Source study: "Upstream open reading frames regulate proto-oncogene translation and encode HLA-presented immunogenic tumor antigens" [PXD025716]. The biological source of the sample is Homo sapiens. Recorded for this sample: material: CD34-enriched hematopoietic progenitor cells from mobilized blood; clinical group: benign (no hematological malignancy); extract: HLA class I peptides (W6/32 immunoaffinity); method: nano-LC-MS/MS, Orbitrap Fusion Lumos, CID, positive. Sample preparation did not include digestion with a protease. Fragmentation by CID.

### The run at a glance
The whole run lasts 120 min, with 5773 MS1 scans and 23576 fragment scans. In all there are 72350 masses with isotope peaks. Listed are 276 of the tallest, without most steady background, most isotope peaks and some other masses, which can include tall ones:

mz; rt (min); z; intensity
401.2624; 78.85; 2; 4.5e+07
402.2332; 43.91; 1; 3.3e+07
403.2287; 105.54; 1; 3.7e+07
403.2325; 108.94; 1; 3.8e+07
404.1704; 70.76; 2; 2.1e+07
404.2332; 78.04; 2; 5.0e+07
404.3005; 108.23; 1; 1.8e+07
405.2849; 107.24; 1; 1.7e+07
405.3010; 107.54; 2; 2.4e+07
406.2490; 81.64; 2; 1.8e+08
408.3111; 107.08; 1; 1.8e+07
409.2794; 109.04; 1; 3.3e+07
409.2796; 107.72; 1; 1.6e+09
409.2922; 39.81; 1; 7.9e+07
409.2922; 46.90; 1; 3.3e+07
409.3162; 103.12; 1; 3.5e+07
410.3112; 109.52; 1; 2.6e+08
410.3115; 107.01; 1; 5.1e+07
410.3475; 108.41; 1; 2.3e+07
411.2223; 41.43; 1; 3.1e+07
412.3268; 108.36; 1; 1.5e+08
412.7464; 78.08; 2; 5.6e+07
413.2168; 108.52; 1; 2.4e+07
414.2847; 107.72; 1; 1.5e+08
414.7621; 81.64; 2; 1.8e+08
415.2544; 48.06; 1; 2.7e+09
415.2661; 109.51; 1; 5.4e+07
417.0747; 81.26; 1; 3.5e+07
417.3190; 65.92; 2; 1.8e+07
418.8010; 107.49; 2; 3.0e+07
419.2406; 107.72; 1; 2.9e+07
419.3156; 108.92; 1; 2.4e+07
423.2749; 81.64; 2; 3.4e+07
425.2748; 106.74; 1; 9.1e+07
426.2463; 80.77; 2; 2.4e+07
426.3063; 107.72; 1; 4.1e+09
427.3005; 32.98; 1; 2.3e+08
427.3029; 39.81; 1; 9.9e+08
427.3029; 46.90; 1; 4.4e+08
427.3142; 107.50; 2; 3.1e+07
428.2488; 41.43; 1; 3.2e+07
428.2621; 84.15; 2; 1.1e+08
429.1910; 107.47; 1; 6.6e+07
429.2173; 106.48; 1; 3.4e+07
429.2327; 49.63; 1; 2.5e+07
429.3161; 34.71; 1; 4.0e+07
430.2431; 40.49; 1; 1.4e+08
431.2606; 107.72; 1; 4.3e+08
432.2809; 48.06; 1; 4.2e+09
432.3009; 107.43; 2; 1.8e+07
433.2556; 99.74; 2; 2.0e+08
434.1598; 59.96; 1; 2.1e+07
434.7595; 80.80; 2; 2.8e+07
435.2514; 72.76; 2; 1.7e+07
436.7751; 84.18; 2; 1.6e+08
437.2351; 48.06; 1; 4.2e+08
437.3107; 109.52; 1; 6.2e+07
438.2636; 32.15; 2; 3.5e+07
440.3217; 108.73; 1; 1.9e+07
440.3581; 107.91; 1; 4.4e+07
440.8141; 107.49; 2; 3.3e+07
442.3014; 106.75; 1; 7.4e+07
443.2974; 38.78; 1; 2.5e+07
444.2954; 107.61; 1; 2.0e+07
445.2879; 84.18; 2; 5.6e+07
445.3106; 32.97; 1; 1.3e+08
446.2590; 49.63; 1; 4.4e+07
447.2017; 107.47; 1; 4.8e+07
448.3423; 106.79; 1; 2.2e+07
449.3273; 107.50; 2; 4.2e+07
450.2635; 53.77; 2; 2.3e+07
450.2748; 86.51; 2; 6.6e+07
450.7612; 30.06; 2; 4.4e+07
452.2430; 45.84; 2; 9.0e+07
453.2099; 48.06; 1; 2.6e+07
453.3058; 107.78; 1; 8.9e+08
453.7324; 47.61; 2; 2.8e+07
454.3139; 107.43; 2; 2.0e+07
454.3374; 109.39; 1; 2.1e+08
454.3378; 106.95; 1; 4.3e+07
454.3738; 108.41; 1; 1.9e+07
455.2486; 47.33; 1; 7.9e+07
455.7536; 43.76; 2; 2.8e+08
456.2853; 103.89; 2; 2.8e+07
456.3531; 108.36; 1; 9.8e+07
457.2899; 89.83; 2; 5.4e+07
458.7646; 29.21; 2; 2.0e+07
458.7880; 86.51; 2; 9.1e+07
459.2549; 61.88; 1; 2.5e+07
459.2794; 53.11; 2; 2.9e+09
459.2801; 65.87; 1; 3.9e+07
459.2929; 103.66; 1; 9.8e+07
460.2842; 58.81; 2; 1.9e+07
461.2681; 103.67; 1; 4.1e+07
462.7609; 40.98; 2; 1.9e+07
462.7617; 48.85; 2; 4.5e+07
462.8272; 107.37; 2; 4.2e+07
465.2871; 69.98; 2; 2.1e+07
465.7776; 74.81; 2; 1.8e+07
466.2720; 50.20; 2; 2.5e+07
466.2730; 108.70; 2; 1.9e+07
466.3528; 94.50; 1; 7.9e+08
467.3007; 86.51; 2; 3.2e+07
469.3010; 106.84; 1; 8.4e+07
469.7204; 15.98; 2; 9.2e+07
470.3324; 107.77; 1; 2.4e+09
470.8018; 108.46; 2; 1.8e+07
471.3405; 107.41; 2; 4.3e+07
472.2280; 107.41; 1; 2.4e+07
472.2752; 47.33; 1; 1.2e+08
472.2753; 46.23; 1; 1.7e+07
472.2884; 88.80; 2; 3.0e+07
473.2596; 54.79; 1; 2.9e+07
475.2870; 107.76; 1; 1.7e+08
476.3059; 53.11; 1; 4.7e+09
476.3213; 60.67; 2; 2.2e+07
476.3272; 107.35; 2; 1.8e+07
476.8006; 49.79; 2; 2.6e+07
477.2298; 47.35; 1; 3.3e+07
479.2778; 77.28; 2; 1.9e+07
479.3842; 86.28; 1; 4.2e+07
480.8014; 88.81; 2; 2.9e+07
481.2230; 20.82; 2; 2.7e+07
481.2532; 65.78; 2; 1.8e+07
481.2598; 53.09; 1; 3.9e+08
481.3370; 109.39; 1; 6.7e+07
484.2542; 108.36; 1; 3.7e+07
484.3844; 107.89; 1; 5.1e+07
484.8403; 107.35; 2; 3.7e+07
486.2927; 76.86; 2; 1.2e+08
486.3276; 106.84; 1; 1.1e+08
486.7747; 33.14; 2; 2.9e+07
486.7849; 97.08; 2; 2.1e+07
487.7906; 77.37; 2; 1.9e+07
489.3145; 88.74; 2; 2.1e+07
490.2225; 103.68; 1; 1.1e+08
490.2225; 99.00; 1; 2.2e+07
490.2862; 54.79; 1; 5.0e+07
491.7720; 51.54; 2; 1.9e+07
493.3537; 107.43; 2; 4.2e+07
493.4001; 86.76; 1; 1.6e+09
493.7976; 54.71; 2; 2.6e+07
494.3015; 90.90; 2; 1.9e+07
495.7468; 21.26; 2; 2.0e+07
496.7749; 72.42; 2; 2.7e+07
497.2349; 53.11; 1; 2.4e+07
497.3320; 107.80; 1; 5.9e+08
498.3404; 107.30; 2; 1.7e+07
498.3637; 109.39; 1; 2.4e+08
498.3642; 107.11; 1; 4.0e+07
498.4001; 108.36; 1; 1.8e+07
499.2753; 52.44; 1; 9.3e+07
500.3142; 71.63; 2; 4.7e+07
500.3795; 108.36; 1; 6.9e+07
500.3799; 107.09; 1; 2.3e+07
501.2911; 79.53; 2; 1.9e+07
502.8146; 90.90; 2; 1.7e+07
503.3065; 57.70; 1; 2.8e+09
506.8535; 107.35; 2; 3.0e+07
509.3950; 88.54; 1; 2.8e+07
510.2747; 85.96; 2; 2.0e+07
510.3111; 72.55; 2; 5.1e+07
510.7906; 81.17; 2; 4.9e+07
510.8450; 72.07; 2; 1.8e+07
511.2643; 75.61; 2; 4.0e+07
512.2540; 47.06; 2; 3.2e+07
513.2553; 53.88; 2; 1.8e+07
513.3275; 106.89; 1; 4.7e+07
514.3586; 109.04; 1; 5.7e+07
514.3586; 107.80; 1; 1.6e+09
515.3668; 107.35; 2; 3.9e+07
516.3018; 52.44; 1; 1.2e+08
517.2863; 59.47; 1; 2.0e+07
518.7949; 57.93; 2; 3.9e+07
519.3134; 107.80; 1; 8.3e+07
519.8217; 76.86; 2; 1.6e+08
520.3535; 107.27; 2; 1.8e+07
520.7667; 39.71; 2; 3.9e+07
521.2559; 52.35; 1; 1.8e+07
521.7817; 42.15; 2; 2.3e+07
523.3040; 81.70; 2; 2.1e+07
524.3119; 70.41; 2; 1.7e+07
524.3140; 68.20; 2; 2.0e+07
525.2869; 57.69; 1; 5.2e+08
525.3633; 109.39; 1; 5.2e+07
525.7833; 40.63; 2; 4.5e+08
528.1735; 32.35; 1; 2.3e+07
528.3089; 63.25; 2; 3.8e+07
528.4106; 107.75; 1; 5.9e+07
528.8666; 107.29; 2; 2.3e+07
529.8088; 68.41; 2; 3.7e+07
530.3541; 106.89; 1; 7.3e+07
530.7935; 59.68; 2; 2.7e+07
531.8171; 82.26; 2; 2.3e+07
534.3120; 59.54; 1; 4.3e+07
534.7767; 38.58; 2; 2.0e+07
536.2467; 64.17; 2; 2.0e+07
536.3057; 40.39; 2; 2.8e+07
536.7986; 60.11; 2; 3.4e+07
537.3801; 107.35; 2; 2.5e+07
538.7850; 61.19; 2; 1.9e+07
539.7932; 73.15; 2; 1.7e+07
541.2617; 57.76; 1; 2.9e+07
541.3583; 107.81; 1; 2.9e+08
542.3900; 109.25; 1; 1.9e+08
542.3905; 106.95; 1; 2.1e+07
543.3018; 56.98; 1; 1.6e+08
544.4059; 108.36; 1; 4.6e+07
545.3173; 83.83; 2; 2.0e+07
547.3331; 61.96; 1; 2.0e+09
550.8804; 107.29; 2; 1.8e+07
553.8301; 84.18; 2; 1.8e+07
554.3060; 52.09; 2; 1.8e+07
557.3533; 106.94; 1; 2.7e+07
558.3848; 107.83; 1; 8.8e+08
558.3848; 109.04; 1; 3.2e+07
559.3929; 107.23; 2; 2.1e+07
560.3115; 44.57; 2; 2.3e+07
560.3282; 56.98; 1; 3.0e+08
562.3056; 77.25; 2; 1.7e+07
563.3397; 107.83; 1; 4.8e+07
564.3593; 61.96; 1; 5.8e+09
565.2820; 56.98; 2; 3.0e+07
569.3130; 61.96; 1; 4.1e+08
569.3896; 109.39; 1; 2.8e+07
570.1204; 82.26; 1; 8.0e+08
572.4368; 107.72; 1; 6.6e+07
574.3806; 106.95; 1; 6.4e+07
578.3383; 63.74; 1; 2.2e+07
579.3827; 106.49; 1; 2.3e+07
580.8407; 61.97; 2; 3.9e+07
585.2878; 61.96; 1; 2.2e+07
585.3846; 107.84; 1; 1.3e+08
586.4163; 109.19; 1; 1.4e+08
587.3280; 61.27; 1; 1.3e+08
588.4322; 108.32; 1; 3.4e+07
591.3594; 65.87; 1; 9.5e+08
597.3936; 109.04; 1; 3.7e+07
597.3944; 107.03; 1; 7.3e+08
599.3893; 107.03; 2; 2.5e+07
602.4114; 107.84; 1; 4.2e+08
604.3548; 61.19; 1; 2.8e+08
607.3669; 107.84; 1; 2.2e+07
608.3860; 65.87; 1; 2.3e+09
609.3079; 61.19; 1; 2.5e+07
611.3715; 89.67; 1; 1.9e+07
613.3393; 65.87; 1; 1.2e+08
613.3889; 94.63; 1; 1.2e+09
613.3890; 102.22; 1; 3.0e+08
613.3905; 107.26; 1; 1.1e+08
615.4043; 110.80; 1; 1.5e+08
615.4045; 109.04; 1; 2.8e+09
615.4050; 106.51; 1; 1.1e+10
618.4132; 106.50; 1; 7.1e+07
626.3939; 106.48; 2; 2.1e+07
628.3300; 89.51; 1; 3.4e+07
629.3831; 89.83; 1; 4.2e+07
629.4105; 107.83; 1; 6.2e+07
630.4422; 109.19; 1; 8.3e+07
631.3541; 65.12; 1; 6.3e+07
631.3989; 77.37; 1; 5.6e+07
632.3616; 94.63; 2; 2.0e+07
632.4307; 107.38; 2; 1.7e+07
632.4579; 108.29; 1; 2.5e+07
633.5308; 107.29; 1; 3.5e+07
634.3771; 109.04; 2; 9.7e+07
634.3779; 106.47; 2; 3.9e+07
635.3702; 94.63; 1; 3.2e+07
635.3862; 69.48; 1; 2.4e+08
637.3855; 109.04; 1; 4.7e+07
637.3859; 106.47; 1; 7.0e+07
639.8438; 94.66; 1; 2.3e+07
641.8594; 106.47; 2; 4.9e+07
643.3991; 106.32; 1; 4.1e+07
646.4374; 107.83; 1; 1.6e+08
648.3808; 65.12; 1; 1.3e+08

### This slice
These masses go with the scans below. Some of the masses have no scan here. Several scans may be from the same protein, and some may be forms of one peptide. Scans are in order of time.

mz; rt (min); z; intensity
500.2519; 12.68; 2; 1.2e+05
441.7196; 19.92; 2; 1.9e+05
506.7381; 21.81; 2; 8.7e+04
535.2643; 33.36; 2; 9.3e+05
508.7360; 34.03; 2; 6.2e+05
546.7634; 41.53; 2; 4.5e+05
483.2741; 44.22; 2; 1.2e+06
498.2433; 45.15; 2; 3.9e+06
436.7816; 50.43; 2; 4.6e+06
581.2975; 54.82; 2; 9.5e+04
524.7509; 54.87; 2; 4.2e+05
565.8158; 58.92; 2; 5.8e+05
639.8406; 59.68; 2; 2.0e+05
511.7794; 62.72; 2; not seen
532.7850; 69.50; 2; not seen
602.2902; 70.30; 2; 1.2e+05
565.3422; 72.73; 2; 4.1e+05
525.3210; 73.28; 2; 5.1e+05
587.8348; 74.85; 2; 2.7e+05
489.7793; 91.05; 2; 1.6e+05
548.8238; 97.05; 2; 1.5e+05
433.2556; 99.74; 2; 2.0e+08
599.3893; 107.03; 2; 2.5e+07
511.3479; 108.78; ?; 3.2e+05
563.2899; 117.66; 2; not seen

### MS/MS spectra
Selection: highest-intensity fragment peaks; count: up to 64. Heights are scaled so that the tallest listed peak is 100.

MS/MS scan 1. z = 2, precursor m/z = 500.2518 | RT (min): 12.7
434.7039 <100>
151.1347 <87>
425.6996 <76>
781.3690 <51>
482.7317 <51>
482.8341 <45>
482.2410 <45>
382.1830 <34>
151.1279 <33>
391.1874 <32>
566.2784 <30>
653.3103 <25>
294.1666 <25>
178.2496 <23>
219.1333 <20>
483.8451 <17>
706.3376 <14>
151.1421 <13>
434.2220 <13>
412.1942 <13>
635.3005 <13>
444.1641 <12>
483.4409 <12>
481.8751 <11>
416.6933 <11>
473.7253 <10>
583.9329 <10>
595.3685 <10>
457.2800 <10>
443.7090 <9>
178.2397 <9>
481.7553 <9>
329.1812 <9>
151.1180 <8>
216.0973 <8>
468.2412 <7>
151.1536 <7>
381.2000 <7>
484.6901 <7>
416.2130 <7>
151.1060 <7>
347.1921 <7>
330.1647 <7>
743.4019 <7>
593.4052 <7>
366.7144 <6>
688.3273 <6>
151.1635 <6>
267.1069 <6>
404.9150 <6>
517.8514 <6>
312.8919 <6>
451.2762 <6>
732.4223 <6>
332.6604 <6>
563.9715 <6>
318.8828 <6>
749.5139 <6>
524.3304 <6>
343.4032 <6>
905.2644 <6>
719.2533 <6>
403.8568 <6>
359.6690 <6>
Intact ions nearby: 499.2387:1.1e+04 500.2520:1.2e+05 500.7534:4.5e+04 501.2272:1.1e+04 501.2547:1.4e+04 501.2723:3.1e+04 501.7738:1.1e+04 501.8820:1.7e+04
Best candidate: RHSNASQSL
Confidence: high, 99%
Next best: none close
Annotation: 216.0973 is int(SQ); 219.1333 is y2+; 294.1666 is b2+; 329.1812 is y3-H2O+; 330.1647 is y3-NH3+; 347.1921 is y3+; 381.2000 is b3+; 382.1830 is b7-H2O++; 391.1874 is b7++; 416.2130 is y4-H2O+; 425.6996 is b8-H2O++; 434.2220 is y4+; 434.7039 is b8++; 566.2784 is b5+; 635.3005 is b6-H2O+; 653.3103 is b6+; 688.3273 is y7-H2O+; 706.3376 is y7+; 781.3690 is b7+

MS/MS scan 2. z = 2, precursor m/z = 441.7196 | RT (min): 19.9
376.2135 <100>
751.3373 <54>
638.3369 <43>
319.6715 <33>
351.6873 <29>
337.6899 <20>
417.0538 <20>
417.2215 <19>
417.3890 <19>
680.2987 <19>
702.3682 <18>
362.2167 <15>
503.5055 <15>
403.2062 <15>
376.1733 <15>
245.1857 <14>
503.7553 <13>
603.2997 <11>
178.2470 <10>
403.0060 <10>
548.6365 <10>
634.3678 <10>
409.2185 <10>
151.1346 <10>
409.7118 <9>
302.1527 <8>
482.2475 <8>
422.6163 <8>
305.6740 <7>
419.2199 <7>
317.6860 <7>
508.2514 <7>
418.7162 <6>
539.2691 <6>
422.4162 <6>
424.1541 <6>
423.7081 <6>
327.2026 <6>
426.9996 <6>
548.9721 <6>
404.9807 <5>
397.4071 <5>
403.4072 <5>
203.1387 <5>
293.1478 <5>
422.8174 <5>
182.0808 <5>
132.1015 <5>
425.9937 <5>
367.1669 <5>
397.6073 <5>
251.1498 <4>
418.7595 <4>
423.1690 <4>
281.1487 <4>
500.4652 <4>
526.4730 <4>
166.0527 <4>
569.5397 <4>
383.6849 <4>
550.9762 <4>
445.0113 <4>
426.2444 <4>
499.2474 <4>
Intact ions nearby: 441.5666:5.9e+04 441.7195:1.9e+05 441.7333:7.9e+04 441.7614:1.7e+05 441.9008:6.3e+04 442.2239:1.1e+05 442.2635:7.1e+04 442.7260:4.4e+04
Best candidate: IHQEGDAL
Confidence: high, 99%
Next best: none close
Annotation: 132.1015 is y1+; 203.1387 is y2+; 251.1498 is b2+; 367.1669 is b7-H2O++; 376.1733 is b7++; 508.2514 is b4+; 680.2987 is b6+; 751.3373 is b7+

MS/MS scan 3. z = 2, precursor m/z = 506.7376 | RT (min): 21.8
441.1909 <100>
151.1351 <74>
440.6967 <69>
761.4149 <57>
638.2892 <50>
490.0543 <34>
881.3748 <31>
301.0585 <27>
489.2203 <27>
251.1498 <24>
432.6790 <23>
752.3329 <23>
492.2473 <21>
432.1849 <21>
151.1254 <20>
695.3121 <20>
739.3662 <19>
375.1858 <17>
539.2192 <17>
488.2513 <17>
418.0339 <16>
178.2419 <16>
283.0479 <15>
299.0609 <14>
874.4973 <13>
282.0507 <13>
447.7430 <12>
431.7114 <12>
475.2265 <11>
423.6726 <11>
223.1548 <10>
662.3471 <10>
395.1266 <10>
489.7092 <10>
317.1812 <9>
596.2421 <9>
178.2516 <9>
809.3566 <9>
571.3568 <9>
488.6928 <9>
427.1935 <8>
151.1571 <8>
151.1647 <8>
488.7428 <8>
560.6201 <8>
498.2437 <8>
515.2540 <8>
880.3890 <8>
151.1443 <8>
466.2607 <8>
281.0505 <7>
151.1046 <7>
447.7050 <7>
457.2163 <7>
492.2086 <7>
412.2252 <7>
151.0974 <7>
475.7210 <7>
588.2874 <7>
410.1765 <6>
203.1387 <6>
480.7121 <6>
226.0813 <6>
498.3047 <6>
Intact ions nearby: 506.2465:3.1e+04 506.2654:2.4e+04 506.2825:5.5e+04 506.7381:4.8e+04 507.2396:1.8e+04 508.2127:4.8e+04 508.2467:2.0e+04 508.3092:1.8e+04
Best candidate: SHGQEVNEL
Confidence: high, 99%
Next best: none close
Annotation: 375.1858 is y3+; 410.1765 is b4+; 432.1849 is b8-H2O++; 432.6790 is b8-NH3++; 441.1909 is b8++; 539.2192 is b5+; 638.2892 is b6+; 752.3329 is b7+; 881.3748 is b8+

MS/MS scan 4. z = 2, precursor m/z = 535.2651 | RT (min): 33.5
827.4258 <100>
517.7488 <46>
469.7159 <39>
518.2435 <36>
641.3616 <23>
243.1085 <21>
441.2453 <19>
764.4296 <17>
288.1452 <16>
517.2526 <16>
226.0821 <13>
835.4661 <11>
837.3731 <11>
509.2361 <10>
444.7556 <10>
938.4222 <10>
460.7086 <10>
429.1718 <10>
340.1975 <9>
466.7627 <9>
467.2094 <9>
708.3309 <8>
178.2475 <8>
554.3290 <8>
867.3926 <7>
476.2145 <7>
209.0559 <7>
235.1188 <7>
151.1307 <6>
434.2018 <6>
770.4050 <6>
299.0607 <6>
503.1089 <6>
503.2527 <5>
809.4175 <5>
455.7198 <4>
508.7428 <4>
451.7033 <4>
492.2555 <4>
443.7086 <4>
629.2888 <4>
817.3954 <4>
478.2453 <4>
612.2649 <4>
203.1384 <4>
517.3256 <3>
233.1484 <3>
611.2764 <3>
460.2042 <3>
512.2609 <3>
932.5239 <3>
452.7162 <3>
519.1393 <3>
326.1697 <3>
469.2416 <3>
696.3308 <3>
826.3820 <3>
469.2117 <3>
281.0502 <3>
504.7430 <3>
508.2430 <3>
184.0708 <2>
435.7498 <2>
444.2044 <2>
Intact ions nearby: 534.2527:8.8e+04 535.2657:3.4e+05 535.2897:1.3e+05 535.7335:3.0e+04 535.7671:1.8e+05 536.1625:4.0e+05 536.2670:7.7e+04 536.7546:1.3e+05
Best candidate: NQGESITHAL
Confidence: high, 99%
Next best: none close
Annotation: 203.1384 is y2+; 226.0821 is b2-NH3+; 243.1085 is b2+; 340.1975 is y3+; 429.1718 is b4+; 434.2018 is b8++; 441.2453 is y4+; 469.2416 is y9-H2O++; 469.7159 is b9++; 478.2453 is y9++; 554.3290 is y5+; 611.2764 is b6-H2O+; 612.2649 is b6-NH3+; 629.2888 is b6+; 641.3616 is y6+; 770.4050 is y7+; 809.4175 is y8-H2O+; 827.4258 is y8+; 867.3926 is b8+

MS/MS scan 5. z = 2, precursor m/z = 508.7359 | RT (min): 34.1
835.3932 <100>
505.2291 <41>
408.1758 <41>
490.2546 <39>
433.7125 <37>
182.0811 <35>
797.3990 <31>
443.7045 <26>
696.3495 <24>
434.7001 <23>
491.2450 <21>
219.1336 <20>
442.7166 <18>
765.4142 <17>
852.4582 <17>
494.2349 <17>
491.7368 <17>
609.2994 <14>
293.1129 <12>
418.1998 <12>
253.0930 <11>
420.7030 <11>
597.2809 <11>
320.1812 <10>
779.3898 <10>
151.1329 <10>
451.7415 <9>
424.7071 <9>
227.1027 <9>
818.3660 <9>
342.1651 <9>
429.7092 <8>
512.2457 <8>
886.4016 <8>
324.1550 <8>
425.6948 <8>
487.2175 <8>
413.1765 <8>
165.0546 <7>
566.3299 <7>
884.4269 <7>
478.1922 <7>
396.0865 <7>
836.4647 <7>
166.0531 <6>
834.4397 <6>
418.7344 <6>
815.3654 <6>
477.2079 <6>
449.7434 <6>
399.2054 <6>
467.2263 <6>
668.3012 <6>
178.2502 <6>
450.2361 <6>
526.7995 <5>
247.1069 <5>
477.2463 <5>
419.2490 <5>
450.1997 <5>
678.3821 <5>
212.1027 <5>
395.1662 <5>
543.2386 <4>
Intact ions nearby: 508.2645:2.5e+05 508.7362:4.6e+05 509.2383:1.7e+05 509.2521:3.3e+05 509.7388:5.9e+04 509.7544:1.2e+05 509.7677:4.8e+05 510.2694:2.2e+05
Best candidate: VPNSNPPEY
Confidence: fairly high, 90%
Next best: none close
Annotation: 182.0811 is y1+; 293.1129 is y2-H2O+; 324.1550 is int(PPE); 408.1758 is y3+; 413.1765 is int(PNSN); 487.2175 is y4-H2O+; 494.2349 is b5-H2O+; 505.2291 is y4+; 512.2457 is b5+; 609.2994 is b6+; 818.3660 is b8-NH3+; 835.3932 is b8+
Likely co-fragmented peptide: IHQAM(+15.99)VTSL (2+, m/z 508.26): 219.1336 is y2+; 320.1812 is y3+; 419.2490 is y4+; 597.2809 is b5+; 696.3495 is b6+; 797.3990 is b7+; 884.4269 is b8+

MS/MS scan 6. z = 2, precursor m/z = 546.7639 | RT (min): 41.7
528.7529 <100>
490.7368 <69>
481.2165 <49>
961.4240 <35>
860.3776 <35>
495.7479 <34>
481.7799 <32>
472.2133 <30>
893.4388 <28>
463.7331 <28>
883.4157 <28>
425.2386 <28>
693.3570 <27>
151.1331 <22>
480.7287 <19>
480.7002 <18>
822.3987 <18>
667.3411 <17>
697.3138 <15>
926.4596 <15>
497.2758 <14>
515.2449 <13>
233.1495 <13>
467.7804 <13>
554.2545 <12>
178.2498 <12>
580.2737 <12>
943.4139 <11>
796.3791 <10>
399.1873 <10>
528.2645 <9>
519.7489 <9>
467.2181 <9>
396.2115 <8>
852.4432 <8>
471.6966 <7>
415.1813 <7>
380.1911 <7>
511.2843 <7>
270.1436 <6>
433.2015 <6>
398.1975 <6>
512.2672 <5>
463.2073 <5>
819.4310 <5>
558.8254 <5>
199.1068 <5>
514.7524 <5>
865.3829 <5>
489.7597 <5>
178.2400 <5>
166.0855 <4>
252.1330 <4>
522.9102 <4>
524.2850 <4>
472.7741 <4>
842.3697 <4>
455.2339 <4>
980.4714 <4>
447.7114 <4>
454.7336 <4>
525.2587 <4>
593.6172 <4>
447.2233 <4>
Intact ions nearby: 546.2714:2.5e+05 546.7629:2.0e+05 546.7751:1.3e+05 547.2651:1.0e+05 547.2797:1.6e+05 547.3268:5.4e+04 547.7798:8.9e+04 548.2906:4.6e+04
Best candidate: EHITSEYTL
Confidence: medium, 65%
Next best: EGVGPQEYTL, very low, 30%
Annotation, taking the likeliest candidate: 233.1495 is y2+; 380.1911 is b3+; 396.2115 is y3+; 472.2133 is b8-H2O++; 481.2165 is b8++; 525.2587 is y4+; 697.3138 is b6+; 842.3697 is b7-H2O+; 860.3776 is b7+; 943.4139 is b8-H2O+; 961.4240 is b8+
Likely co-fragmented peptide: LPSELERSY (2+, m/z 547.28): 554.2545 is y4+; 667.3411 is y5+; 796.3791 is y6+; 883.4157 is y7+; 980.4714 is y8+

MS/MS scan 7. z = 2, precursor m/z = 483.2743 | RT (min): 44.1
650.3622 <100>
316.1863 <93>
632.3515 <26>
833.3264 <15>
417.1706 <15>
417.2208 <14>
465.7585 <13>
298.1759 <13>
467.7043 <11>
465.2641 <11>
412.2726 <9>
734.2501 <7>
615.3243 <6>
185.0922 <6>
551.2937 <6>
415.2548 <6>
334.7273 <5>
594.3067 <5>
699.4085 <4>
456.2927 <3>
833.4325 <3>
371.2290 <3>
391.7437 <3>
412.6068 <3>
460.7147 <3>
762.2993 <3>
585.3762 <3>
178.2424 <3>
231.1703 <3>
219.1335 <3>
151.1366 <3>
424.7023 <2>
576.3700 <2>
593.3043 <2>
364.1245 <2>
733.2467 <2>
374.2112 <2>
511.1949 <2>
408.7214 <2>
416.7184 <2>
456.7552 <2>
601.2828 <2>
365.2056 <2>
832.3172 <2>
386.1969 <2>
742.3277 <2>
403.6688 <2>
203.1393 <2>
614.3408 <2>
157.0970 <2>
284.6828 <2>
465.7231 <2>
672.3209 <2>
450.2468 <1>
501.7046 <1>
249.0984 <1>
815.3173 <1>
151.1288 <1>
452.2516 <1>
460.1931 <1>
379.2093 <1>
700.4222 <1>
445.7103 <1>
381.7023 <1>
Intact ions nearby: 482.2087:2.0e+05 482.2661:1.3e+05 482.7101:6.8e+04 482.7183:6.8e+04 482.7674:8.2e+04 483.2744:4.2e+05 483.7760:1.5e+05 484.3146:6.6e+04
Best candidate: QHIATVPSL
Confidence: high, 99%
Next best: none close
Annotation: 157.0970 is int(PS-CO); 185.0922 is int(PS); 219.1335 is y2+; 249.0984 is b2-NH3+; 298.1759 is y3-H2O+; 316.1863 is y3+; 365.2056 is b7-H2O++; 374.2112 is b7++; 379.2093 is b3+; 408.7214 is b8-H2O++; 415.2548 is y4+; 450.2468 is b4+; 551.2937 is b5+; 632.3515 is b6-H2O+; 650.3622 is b6+; 700.4222 is y7+

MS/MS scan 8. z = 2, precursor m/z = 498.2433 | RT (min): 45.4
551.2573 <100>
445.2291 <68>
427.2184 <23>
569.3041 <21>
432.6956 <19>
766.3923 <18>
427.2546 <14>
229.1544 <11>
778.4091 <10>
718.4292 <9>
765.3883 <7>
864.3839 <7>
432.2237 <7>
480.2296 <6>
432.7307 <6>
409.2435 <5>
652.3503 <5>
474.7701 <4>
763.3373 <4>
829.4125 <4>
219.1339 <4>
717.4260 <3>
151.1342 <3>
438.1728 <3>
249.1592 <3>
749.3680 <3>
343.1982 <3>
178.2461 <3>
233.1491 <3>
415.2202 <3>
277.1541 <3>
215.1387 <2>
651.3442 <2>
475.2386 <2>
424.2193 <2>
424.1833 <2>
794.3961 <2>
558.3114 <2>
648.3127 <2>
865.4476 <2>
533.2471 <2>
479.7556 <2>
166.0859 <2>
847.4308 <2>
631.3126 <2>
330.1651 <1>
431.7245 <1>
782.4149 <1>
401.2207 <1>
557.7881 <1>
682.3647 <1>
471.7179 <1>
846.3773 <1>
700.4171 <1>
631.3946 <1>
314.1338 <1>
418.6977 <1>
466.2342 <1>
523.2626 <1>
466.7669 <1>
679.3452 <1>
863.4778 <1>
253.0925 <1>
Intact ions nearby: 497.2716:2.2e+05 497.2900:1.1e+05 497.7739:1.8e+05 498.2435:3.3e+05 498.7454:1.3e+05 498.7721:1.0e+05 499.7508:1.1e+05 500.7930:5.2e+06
Best candidate: DHNALPDTL
Confidence: high, 99%
Next best: none close
Annotation: 215.1387 is y2-H2O+; 233.1491 is y2+; 253.0925 is b2+; 314.1338 is int(PDT); 330.1651 is y3-H2O+; 424.1833 is b8-NH3++; 427.2184 is y4-H2O+; 431.7245 is y8-H2O++; 432.6956 is b8++; 438.1728 is b4+; 445.2291 is y4+; 523.2626 is a5+; 533.2471 is b5-H2O+; 551.2573 is b5+; 558.3114 is y5+; 648.3127 is b6+; 763.3373 is b7+; 846.3773 is b8-H2O+; 864.3839 is b8+

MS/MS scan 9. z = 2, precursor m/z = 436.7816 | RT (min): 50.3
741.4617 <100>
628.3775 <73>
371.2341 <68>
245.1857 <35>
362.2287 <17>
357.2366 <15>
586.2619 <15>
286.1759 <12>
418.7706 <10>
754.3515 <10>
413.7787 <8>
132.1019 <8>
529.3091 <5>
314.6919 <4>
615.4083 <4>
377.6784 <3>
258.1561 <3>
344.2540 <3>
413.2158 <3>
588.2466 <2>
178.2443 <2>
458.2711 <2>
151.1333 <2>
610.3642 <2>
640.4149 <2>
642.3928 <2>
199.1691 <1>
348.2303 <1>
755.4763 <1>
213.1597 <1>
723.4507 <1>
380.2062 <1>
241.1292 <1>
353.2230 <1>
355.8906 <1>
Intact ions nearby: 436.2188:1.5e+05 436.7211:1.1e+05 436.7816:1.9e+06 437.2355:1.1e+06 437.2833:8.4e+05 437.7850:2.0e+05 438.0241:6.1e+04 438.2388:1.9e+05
Best candidate: TRISAVLL
Confidence: high, 99%
Next best: none close
Annotation: 132.1019 is y1+; 213.1597 is int(VL); 241.1292 is b2-NH3+; 245.1857 is y2+; 258.1561 is b2+; 314.6919 is b6++; 344.2540 is y3+; 362.2287 is b7-H2O++; 458.2711 is b4+; 529.3091 is b5+; 610.3642 is b6-H2O+; 615.4083 is y6+; 628.3775 is b6+; 723.4507 is b7-H2O+; 741.4617 is b7+

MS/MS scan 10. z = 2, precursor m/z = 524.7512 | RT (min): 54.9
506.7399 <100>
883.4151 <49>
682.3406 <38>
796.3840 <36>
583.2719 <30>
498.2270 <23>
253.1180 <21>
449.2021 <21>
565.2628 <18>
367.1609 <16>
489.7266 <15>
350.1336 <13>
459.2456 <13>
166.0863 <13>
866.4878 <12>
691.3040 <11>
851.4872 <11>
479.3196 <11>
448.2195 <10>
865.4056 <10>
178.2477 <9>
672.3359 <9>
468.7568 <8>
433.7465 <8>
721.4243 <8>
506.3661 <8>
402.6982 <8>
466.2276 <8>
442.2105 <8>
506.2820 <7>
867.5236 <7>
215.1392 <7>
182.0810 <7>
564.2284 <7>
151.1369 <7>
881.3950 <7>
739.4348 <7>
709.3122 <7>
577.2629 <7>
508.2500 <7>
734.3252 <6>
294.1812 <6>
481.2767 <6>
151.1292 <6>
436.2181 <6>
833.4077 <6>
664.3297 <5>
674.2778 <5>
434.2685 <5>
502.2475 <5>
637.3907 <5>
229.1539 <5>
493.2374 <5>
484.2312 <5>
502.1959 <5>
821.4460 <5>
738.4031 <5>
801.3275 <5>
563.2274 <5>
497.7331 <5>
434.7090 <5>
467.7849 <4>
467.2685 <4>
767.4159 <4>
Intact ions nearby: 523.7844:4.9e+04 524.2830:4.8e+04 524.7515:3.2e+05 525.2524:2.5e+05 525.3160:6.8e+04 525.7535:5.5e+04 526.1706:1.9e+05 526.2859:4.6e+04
Best candidate: EPLNEVNSF
Confidence: high, 99%
Next best: none close
Annotation: 166.0863 is y1+; 253.1180 is y2+; 350.1336 is y3-NH3+; 367.1609 is y3+; 436.2181 is b4-H2O+; 448.2195 is y4-H2O+; 449.2021 is y4-NH3+; 466.2276 is y4+; 565.2628 is b5-H2O+; 577.2629 is y5-H2O+; 583.2719 is b5+; 664.3297 is b6-H2O+; 682.3406 is b6+; 691.3040 is y6-H2O+; 709.3122 is y6+; 796.3840 is b7+; 865.4056 is b8-H2O+; 883.4151 is b8+

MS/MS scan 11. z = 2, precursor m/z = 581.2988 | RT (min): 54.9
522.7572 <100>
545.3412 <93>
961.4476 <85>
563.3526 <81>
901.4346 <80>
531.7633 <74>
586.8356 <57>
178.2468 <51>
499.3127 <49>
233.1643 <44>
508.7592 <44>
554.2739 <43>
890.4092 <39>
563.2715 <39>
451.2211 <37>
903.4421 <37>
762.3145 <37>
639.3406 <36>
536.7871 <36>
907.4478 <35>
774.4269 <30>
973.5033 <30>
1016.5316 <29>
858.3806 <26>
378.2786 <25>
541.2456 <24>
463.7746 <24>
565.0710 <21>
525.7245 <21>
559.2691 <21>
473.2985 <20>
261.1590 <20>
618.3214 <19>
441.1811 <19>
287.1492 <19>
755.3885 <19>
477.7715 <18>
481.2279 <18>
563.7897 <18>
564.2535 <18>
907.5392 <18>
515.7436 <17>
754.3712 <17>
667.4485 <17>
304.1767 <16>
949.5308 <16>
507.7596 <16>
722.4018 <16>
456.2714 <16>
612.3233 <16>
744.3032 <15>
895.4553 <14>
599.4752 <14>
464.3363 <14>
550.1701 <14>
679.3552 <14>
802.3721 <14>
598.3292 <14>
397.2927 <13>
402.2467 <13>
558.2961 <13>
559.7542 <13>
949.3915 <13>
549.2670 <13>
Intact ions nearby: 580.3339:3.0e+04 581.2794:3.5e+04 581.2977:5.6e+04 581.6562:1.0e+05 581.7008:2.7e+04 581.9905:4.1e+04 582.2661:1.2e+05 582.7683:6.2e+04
Best candidate: FLFDRPMHV
Confidence: high, 99%
Next best: none close
Annotation: 233.1643 is a2+; 261.1590 is b2+; 451.2211 is y7++; 507.7596 is y8++; 522.7572 is b8++; 639.3406 is y5+; 679.3552 is b5+; 754.3712 is y6+; 901.4346 is y7+; 907.4478 is b7+

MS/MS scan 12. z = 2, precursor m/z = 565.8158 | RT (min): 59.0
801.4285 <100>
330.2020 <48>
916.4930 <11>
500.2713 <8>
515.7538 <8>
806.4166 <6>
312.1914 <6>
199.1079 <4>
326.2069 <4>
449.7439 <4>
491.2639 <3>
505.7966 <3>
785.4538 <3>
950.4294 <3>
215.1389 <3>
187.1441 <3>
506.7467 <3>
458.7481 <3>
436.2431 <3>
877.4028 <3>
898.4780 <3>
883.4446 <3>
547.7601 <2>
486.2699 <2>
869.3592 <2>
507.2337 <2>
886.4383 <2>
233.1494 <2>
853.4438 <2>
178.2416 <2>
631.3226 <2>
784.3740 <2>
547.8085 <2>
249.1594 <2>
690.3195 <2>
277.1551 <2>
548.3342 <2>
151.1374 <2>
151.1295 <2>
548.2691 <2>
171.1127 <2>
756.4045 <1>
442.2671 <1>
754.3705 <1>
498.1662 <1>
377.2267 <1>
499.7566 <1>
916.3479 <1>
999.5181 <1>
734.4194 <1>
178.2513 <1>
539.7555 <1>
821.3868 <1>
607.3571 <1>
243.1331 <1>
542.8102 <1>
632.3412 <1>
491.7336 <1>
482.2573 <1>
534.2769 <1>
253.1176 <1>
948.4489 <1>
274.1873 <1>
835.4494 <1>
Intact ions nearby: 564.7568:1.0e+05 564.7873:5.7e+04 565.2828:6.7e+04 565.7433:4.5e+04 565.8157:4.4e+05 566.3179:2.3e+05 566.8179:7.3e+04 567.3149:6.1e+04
Best candidate: TLMERGLPTL
Confidence: high, 99%
Next best: none close
Annotation: 171.1127 is int(GL); 187.1441 is a2+; 199.1079 is int(PT); 215.1389 is b2+; 233.1494 is y2+; 312.1914 is y3-H2O+; 330.2020 is y3+; 449.7439 is b8++; 458.7481 is y8++; 491.2639 is b9-H2O++; 500.2713 is b9++; 631.3226 is b5+; 785.4538 is y7+; 801.4285 is b7+; 898.4780 is b8+; 916.4930 is y8+

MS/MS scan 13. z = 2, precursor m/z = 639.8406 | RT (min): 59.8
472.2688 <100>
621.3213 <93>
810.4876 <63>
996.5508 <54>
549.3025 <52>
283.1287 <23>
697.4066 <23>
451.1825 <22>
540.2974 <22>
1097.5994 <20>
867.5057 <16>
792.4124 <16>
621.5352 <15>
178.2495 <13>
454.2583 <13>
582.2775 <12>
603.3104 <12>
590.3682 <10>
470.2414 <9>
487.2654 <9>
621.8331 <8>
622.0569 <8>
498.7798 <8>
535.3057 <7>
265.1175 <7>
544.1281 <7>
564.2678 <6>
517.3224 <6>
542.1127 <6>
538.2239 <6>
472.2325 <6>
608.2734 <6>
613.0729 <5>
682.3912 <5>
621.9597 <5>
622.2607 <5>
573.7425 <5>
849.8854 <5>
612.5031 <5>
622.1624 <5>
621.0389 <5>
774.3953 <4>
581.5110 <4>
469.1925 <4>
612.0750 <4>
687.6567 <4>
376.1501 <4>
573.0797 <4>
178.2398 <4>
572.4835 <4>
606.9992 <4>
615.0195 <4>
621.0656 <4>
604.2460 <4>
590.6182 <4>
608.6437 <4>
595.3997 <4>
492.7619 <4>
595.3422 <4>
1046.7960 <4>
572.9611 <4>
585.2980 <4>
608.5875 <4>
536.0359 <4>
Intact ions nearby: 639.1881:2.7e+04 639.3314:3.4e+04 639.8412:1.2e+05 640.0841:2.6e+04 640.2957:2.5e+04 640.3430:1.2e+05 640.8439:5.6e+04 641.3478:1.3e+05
Best candidate: KPFNPLLGETY
Confidence: high, 99%
Next best: none close
Annotation: 265.1175 is y2-H2O+; 283.1287 is y2+; 451.1825 is y4-H2O+; 469.1925 is y4+; 470.2414 is b4-NH3+; 487.2654 is b4+; 498.7798 is b9++; 540.2974 is b10-H2O++; 549.3025 is b10++; 564.2678 is y5-H2O+; 582.2775 is y5+; 682.3912 is int(PFNPLL); 697.4066 is b6+; 774.3953 is y7-H2O+; 792.4124 is y7+; 810.4876 is b7+; 867.5057 is b8+; 996.5508 is b9+; 1097.5994 is b10+

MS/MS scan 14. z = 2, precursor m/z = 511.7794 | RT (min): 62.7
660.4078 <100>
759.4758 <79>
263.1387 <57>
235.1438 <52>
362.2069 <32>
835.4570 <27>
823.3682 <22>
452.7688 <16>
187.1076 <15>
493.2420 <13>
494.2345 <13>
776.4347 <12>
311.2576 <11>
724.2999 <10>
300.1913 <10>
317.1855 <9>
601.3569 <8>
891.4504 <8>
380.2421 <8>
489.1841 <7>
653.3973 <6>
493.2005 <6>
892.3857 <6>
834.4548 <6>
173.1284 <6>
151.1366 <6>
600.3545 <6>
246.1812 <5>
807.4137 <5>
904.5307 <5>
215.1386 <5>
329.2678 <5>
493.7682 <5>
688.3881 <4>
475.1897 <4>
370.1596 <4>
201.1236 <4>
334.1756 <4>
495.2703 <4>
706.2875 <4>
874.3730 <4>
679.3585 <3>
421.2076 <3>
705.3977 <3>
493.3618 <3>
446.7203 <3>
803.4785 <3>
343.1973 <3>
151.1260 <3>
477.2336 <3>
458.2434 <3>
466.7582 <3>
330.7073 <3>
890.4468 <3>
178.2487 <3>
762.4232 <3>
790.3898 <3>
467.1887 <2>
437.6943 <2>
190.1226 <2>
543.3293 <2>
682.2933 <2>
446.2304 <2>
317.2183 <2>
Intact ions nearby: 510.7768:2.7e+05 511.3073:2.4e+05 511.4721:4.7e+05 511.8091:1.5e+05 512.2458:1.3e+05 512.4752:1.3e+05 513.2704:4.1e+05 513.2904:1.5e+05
Best candidate: YLLSTNAQL
Confidence: low, 40%
Next best: none close
Annotation: 891.4504 is b8+
Likely co-fragmented peptide: YVVPFVAKV (2+, m/z 511.31): 246.1812 is y2+; 263.1387 is b2+; 317.2183 is y3+; 362.2069 is b3+; 660.4078 is y6+; 705.3977 is b6+; 759.4758 is y7+; 776.4347 is b7+; 904.5307 is b8+

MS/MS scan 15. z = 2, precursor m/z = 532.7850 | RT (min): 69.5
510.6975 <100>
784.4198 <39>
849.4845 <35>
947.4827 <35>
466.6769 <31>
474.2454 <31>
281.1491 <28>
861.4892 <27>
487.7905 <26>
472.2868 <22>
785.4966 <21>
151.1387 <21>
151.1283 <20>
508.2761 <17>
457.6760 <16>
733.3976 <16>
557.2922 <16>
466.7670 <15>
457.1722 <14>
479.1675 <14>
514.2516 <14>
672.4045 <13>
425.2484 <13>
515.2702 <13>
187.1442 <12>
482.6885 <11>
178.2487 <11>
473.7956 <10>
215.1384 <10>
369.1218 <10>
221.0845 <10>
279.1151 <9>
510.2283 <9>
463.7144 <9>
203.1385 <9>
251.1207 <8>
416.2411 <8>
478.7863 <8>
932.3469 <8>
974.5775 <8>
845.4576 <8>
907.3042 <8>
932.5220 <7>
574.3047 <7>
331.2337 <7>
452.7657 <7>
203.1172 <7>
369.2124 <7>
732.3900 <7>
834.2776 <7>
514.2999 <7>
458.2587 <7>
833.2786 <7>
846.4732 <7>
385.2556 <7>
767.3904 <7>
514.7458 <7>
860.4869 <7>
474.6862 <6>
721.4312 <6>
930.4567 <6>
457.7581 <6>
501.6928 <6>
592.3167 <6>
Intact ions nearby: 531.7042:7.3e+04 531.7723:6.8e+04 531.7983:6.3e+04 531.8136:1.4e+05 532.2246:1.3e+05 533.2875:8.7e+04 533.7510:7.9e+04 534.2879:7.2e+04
Best candidate: SLLENNIYV
Confidence: fairly high, 90%
Next best: none close
Annotation: 281.1491 is y2+; 508.2761 is y4+; 557.2922 is b5+; 767.3904 is b7-NH3+; 784.4198 is b7+; 930.4567 is b8-NH3+; 947.4827 is b8+

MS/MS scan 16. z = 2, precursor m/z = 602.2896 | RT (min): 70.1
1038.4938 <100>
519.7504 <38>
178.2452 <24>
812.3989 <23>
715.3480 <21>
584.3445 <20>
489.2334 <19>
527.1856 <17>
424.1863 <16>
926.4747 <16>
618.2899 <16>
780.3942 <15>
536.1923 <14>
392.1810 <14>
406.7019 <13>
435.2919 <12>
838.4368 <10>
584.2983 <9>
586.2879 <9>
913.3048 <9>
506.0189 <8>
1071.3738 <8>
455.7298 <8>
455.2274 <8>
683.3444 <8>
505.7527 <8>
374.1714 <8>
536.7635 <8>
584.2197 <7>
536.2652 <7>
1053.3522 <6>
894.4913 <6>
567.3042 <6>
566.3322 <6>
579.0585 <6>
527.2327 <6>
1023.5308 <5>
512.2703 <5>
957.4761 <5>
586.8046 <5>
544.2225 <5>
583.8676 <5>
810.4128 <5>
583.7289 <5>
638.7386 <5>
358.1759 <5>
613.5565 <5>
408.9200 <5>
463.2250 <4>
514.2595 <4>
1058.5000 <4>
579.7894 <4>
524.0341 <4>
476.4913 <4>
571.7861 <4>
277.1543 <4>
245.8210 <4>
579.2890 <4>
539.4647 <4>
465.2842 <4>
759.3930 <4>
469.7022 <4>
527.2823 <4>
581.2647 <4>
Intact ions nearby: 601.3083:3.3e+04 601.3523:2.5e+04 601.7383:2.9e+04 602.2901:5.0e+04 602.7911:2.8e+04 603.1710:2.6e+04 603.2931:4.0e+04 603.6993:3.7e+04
Best candidate: YPYPPPPPEF
Confidence: fairly high, 90%
Next best: PYYPPPPPEF, very low, 10%
Annotation, taking the likeliest candidate: 358.1759 is int(PYP); 374.1714 is y3-H2O+; 392.1810 is y3+; 424.1863 is b3+; 455.2274 is int(PYPP); 489.2334 is y4+; 586.2879 is y5+; 618.2899 is b5+; 683.3444 is y6+; 715.3480 is b6+; 780.3942 is y7+; 812.3989 is b7+; 1038.4938 is b9+

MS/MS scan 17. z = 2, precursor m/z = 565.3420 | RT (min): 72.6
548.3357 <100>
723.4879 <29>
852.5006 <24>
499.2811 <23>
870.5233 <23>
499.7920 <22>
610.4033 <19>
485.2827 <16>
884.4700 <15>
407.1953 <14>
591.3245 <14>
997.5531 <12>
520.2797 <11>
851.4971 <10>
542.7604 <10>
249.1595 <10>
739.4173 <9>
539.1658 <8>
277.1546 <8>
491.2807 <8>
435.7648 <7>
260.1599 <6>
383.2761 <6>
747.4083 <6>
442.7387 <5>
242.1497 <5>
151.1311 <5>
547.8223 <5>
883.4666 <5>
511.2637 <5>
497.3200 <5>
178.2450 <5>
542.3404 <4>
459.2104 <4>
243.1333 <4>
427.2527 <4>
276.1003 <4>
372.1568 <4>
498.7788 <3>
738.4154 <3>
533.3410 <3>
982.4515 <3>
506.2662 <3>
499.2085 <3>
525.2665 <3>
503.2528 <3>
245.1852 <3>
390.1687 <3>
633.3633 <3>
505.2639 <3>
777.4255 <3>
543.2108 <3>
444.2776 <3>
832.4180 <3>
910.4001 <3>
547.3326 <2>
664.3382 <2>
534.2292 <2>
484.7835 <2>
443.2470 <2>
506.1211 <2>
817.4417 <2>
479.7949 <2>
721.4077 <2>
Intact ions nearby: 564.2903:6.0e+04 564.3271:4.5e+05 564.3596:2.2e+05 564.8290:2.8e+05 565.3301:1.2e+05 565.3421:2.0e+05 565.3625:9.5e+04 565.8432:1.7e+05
Best candidate: RLLNILM(+15.99)QL
Confidence: high, 99%
Next best: none close
Annotation: 242.1497 is y2-H2O+; 243.1333 is y2-NH3+; 260.1599 is y2+; 383.2761 is b3+; 390.1687 is y3-NH3+; 407.1953 is y3+; 427.2527 is b7-NH3++; 435.7648 is b7++; 491.2807 is b8-NH3++; 497.3200 is b4+; 499.7920 is b8++; 503.2528 is y4-NH3+; 520.2797 is y4+; 533.3410 is precursor-CH4SO++; 610.4033 is b5+; 633.3633 is y5+; 723.4879 is b6+; 747.4083 is y6+; 870.5233 is b7+
Likely co-fragmented peptide: YLLDQHILI (2+, m/z 564.33): 245.1852 is y2+; 277.1546 is b2+; 505.2639 is b4+; 738.4154 is y6+; 851.4971 is y7+; 883.4666 is b7+

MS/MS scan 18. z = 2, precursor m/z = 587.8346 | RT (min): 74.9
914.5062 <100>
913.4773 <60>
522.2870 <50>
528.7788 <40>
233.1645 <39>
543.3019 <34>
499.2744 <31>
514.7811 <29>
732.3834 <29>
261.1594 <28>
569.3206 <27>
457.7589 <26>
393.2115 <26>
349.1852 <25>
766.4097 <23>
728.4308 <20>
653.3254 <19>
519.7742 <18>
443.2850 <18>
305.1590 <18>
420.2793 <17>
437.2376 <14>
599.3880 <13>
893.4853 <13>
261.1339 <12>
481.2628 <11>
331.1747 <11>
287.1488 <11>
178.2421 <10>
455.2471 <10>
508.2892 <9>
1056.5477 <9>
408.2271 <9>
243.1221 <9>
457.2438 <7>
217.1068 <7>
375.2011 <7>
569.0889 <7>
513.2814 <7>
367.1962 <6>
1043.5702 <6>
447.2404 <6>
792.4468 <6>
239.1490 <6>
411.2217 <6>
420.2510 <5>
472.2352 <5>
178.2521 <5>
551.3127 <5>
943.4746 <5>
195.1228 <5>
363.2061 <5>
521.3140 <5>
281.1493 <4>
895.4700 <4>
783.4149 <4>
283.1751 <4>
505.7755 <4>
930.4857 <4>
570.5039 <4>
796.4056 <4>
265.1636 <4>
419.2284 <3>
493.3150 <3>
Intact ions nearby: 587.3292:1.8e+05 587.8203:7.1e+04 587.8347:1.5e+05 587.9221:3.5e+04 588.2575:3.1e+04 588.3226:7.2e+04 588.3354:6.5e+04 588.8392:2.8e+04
Best candidate: FLWERPTLL
Confidence: high, 99%
Next best: none close
Annotation: 233.1645 is a2+; 261.1594 is b2+; 443.2850 is y4+; 447.2404 is b3+; 457.7589 is y7++; 513.2814 is b8-H2O++; 522.2870 is b8++; 599.3880 is y5+; 728.4308 is y6+; 732.3834 is b5+; 914.5062 is y7+; 930.4857 is b7+; 1043.5702 is b8+
Likely co-fragmented peptide: FLFLDRTYV (2+, m/z 587.32): 281.1493 is y2+; 408.2271 is b3+; 521.3140 is b4+; 653.3254 is y5+; 766.4097 is y6+; 893.4853 is b7+; 913.4773 is y7+; 1056.5477 is b8+

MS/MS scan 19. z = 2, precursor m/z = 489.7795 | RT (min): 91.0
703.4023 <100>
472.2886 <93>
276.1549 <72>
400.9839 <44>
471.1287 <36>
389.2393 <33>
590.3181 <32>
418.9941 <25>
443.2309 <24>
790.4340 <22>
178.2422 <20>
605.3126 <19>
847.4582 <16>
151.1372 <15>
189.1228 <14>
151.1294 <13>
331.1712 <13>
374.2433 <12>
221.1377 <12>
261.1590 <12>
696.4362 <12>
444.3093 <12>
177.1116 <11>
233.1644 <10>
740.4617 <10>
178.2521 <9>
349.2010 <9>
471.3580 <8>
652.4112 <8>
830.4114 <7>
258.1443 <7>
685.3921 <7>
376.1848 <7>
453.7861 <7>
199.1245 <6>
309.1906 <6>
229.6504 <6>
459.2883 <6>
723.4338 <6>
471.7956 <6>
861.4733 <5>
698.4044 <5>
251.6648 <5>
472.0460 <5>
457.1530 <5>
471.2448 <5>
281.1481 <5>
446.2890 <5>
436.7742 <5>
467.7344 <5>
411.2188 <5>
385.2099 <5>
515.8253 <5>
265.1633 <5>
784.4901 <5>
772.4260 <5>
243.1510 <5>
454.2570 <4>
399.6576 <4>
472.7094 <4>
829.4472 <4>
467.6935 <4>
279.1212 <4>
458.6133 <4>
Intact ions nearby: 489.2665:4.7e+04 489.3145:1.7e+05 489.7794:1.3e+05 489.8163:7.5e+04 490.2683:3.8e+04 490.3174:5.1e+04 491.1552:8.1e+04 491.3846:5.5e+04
Best candidate: FLLDTISGL
Confidence: high, 99%
Next best: none close
Annotation: 189.1228 is y2+; 233.1644 is a2+; 243.1510 is b2-H2O+; 258.1443 is y3-H2O+; 261.1590 is b2+; 276.1549 is y3+; 374.2433 is b3+; 389.2393 is y4+; 590.3181 is b5+; 605.3126 is y6+; 685.3921 is b6-H2O+; 703.4023 is b6+; 772.4260 is b7-H2O+; 790.4340 is b7+; 829.4472 is b8-H2O+; 847.4582 is b8+

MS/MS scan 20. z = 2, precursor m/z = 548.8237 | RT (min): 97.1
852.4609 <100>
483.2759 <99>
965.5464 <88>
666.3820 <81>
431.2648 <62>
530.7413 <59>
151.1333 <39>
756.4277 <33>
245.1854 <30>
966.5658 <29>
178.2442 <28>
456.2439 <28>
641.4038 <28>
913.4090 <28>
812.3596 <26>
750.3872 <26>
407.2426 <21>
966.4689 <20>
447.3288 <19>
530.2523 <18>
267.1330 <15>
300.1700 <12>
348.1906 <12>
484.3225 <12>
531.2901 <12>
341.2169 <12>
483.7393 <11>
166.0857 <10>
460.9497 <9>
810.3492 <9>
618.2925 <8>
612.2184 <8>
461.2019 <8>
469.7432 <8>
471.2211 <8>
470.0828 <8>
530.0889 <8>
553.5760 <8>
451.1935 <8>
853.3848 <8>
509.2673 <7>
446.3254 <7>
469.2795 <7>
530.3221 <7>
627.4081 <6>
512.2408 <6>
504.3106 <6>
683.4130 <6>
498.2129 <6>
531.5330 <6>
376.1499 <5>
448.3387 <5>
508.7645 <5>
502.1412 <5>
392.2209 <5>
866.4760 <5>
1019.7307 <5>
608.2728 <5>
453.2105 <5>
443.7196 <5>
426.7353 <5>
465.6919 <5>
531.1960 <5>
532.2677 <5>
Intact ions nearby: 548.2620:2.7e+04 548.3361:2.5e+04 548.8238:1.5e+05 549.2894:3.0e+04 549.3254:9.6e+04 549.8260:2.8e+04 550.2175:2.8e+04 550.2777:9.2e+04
Best candidate: VLQDPIWLL
Confidence: high, 98%
Next best: none close
Annotation: 245.1854 is y2+; 341.2169 is b3+; 431.2648 is y3+; 456.2439 is b4+; 641.4038 is y5+; 666.3820 is b6+; 756.4277 is y6+; 852.4609 is b7+; 866.4760 is y7-H2O+; 965.5464 is b8+

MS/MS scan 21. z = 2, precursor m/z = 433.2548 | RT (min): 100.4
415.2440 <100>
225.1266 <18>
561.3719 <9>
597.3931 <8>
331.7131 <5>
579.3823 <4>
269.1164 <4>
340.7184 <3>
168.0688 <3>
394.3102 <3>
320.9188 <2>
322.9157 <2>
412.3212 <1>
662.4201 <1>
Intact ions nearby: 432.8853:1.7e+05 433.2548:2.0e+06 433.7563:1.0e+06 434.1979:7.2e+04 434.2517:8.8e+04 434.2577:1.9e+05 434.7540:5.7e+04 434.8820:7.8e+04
Best candidate: no confident match

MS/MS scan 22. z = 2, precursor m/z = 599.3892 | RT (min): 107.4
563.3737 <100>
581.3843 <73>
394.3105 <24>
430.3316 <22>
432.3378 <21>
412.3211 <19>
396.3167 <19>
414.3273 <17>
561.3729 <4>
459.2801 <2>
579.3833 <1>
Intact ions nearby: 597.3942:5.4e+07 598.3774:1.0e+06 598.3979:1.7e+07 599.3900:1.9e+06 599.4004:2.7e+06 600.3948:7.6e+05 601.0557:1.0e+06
Best candidate: not identified

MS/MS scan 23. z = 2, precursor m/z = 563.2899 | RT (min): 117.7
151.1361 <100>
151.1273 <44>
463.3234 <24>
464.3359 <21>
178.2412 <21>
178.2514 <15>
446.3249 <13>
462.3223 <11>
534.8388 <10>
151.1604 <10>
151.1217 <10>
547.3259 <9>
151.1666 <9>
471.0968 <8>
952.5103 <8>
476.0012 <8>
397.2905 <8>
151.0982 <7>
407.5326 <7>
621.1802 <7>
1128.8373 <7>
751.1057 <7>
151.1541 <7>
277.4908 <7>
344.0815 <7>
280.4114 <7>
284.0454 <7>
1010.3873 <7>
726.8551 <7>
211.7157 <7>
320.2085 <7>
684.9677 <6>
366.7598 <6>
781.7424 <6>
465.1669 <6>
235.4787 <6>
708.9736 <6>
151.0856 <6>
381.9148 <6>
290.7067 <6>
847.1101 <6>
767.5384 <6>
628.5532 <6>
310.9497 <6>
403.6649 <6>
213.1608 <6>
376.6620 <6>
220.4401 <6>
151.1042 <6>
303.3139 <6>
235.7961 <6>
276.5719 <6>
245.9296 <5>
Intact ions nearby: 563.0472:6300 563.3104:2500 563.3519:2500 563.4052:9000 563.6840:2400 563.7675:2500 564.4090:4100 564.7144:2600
Best candidate: unassigned

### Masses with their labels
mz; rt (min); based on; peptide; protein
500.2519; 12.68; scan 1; RHSNASQSL; PPP6R3
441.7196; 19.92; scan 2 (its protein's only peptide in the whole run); IHQEGDAL; KNOP1 (rests on one peptide)
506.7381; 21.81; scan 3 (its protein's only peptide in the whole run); SHGQEVNEL; SPDL1 (rests on one peptide)
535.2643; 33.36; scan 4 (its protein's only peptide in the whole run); NQGESITHAL; CAP1 (rests on one peptide)
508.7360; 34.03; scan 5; VPNSNPPEY; MAGED2 (or a close relative)
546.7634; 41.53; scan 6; EHITSEYTL (uncertain); PER1, if the peptide is right
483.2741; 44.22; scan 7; QHIATVPSL; ASB3
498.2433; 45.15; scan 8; DHNALPDTL; ITGB2
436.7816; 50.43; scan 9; TRISAVLL; TCP11L2
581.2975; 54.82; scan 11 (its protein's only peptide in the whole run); FLFDRPMHV; MYEF2 (rests on one peptide)
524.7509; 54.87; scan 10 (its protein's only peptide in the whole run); EPLNEVNSF; VRK2 (rests on one peptide)
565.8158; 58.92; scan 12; TLMERGLPTL; TCP11L2
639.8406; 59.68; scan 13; KPFNPLLGETY; OSBPL1A (or a close relative)
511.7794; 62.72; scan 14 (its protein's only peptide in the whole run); YLLSTNAQL (only a guess); TEKT2, if the peptide is right (rests on one peptide)
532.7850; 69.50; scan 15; SLLENNIYV; VPS39
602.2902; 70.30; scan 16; YPYPPPPPEF; WBP2
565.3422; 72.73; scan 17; RLLNILM(+15.99)QL; SMARCA5 (or a close relative)
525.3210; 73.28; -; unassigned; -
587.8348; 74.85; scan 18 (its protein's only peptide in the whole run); FLWERPTLL; MRM1 (rests on one peptide)
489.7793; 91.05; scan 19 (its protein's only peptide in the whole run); FLLDTISGL; RIOX2 (rests on one peptide)
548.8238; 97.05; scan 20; VLQDPIWLL; PER1 (or a close relative)
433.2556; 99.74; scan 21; unassigned; -
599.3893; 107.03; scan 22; unassigned; -
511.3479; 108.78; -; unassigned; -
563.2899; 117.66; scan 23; unassigned; -

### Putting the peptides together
- Scans 9 and 12: 2 peptides of T-complex protein 11-like protein 2 (TCP11L2, Q8N4U5). These scans cover residues 368-375 and 403-412 of its 519 residues.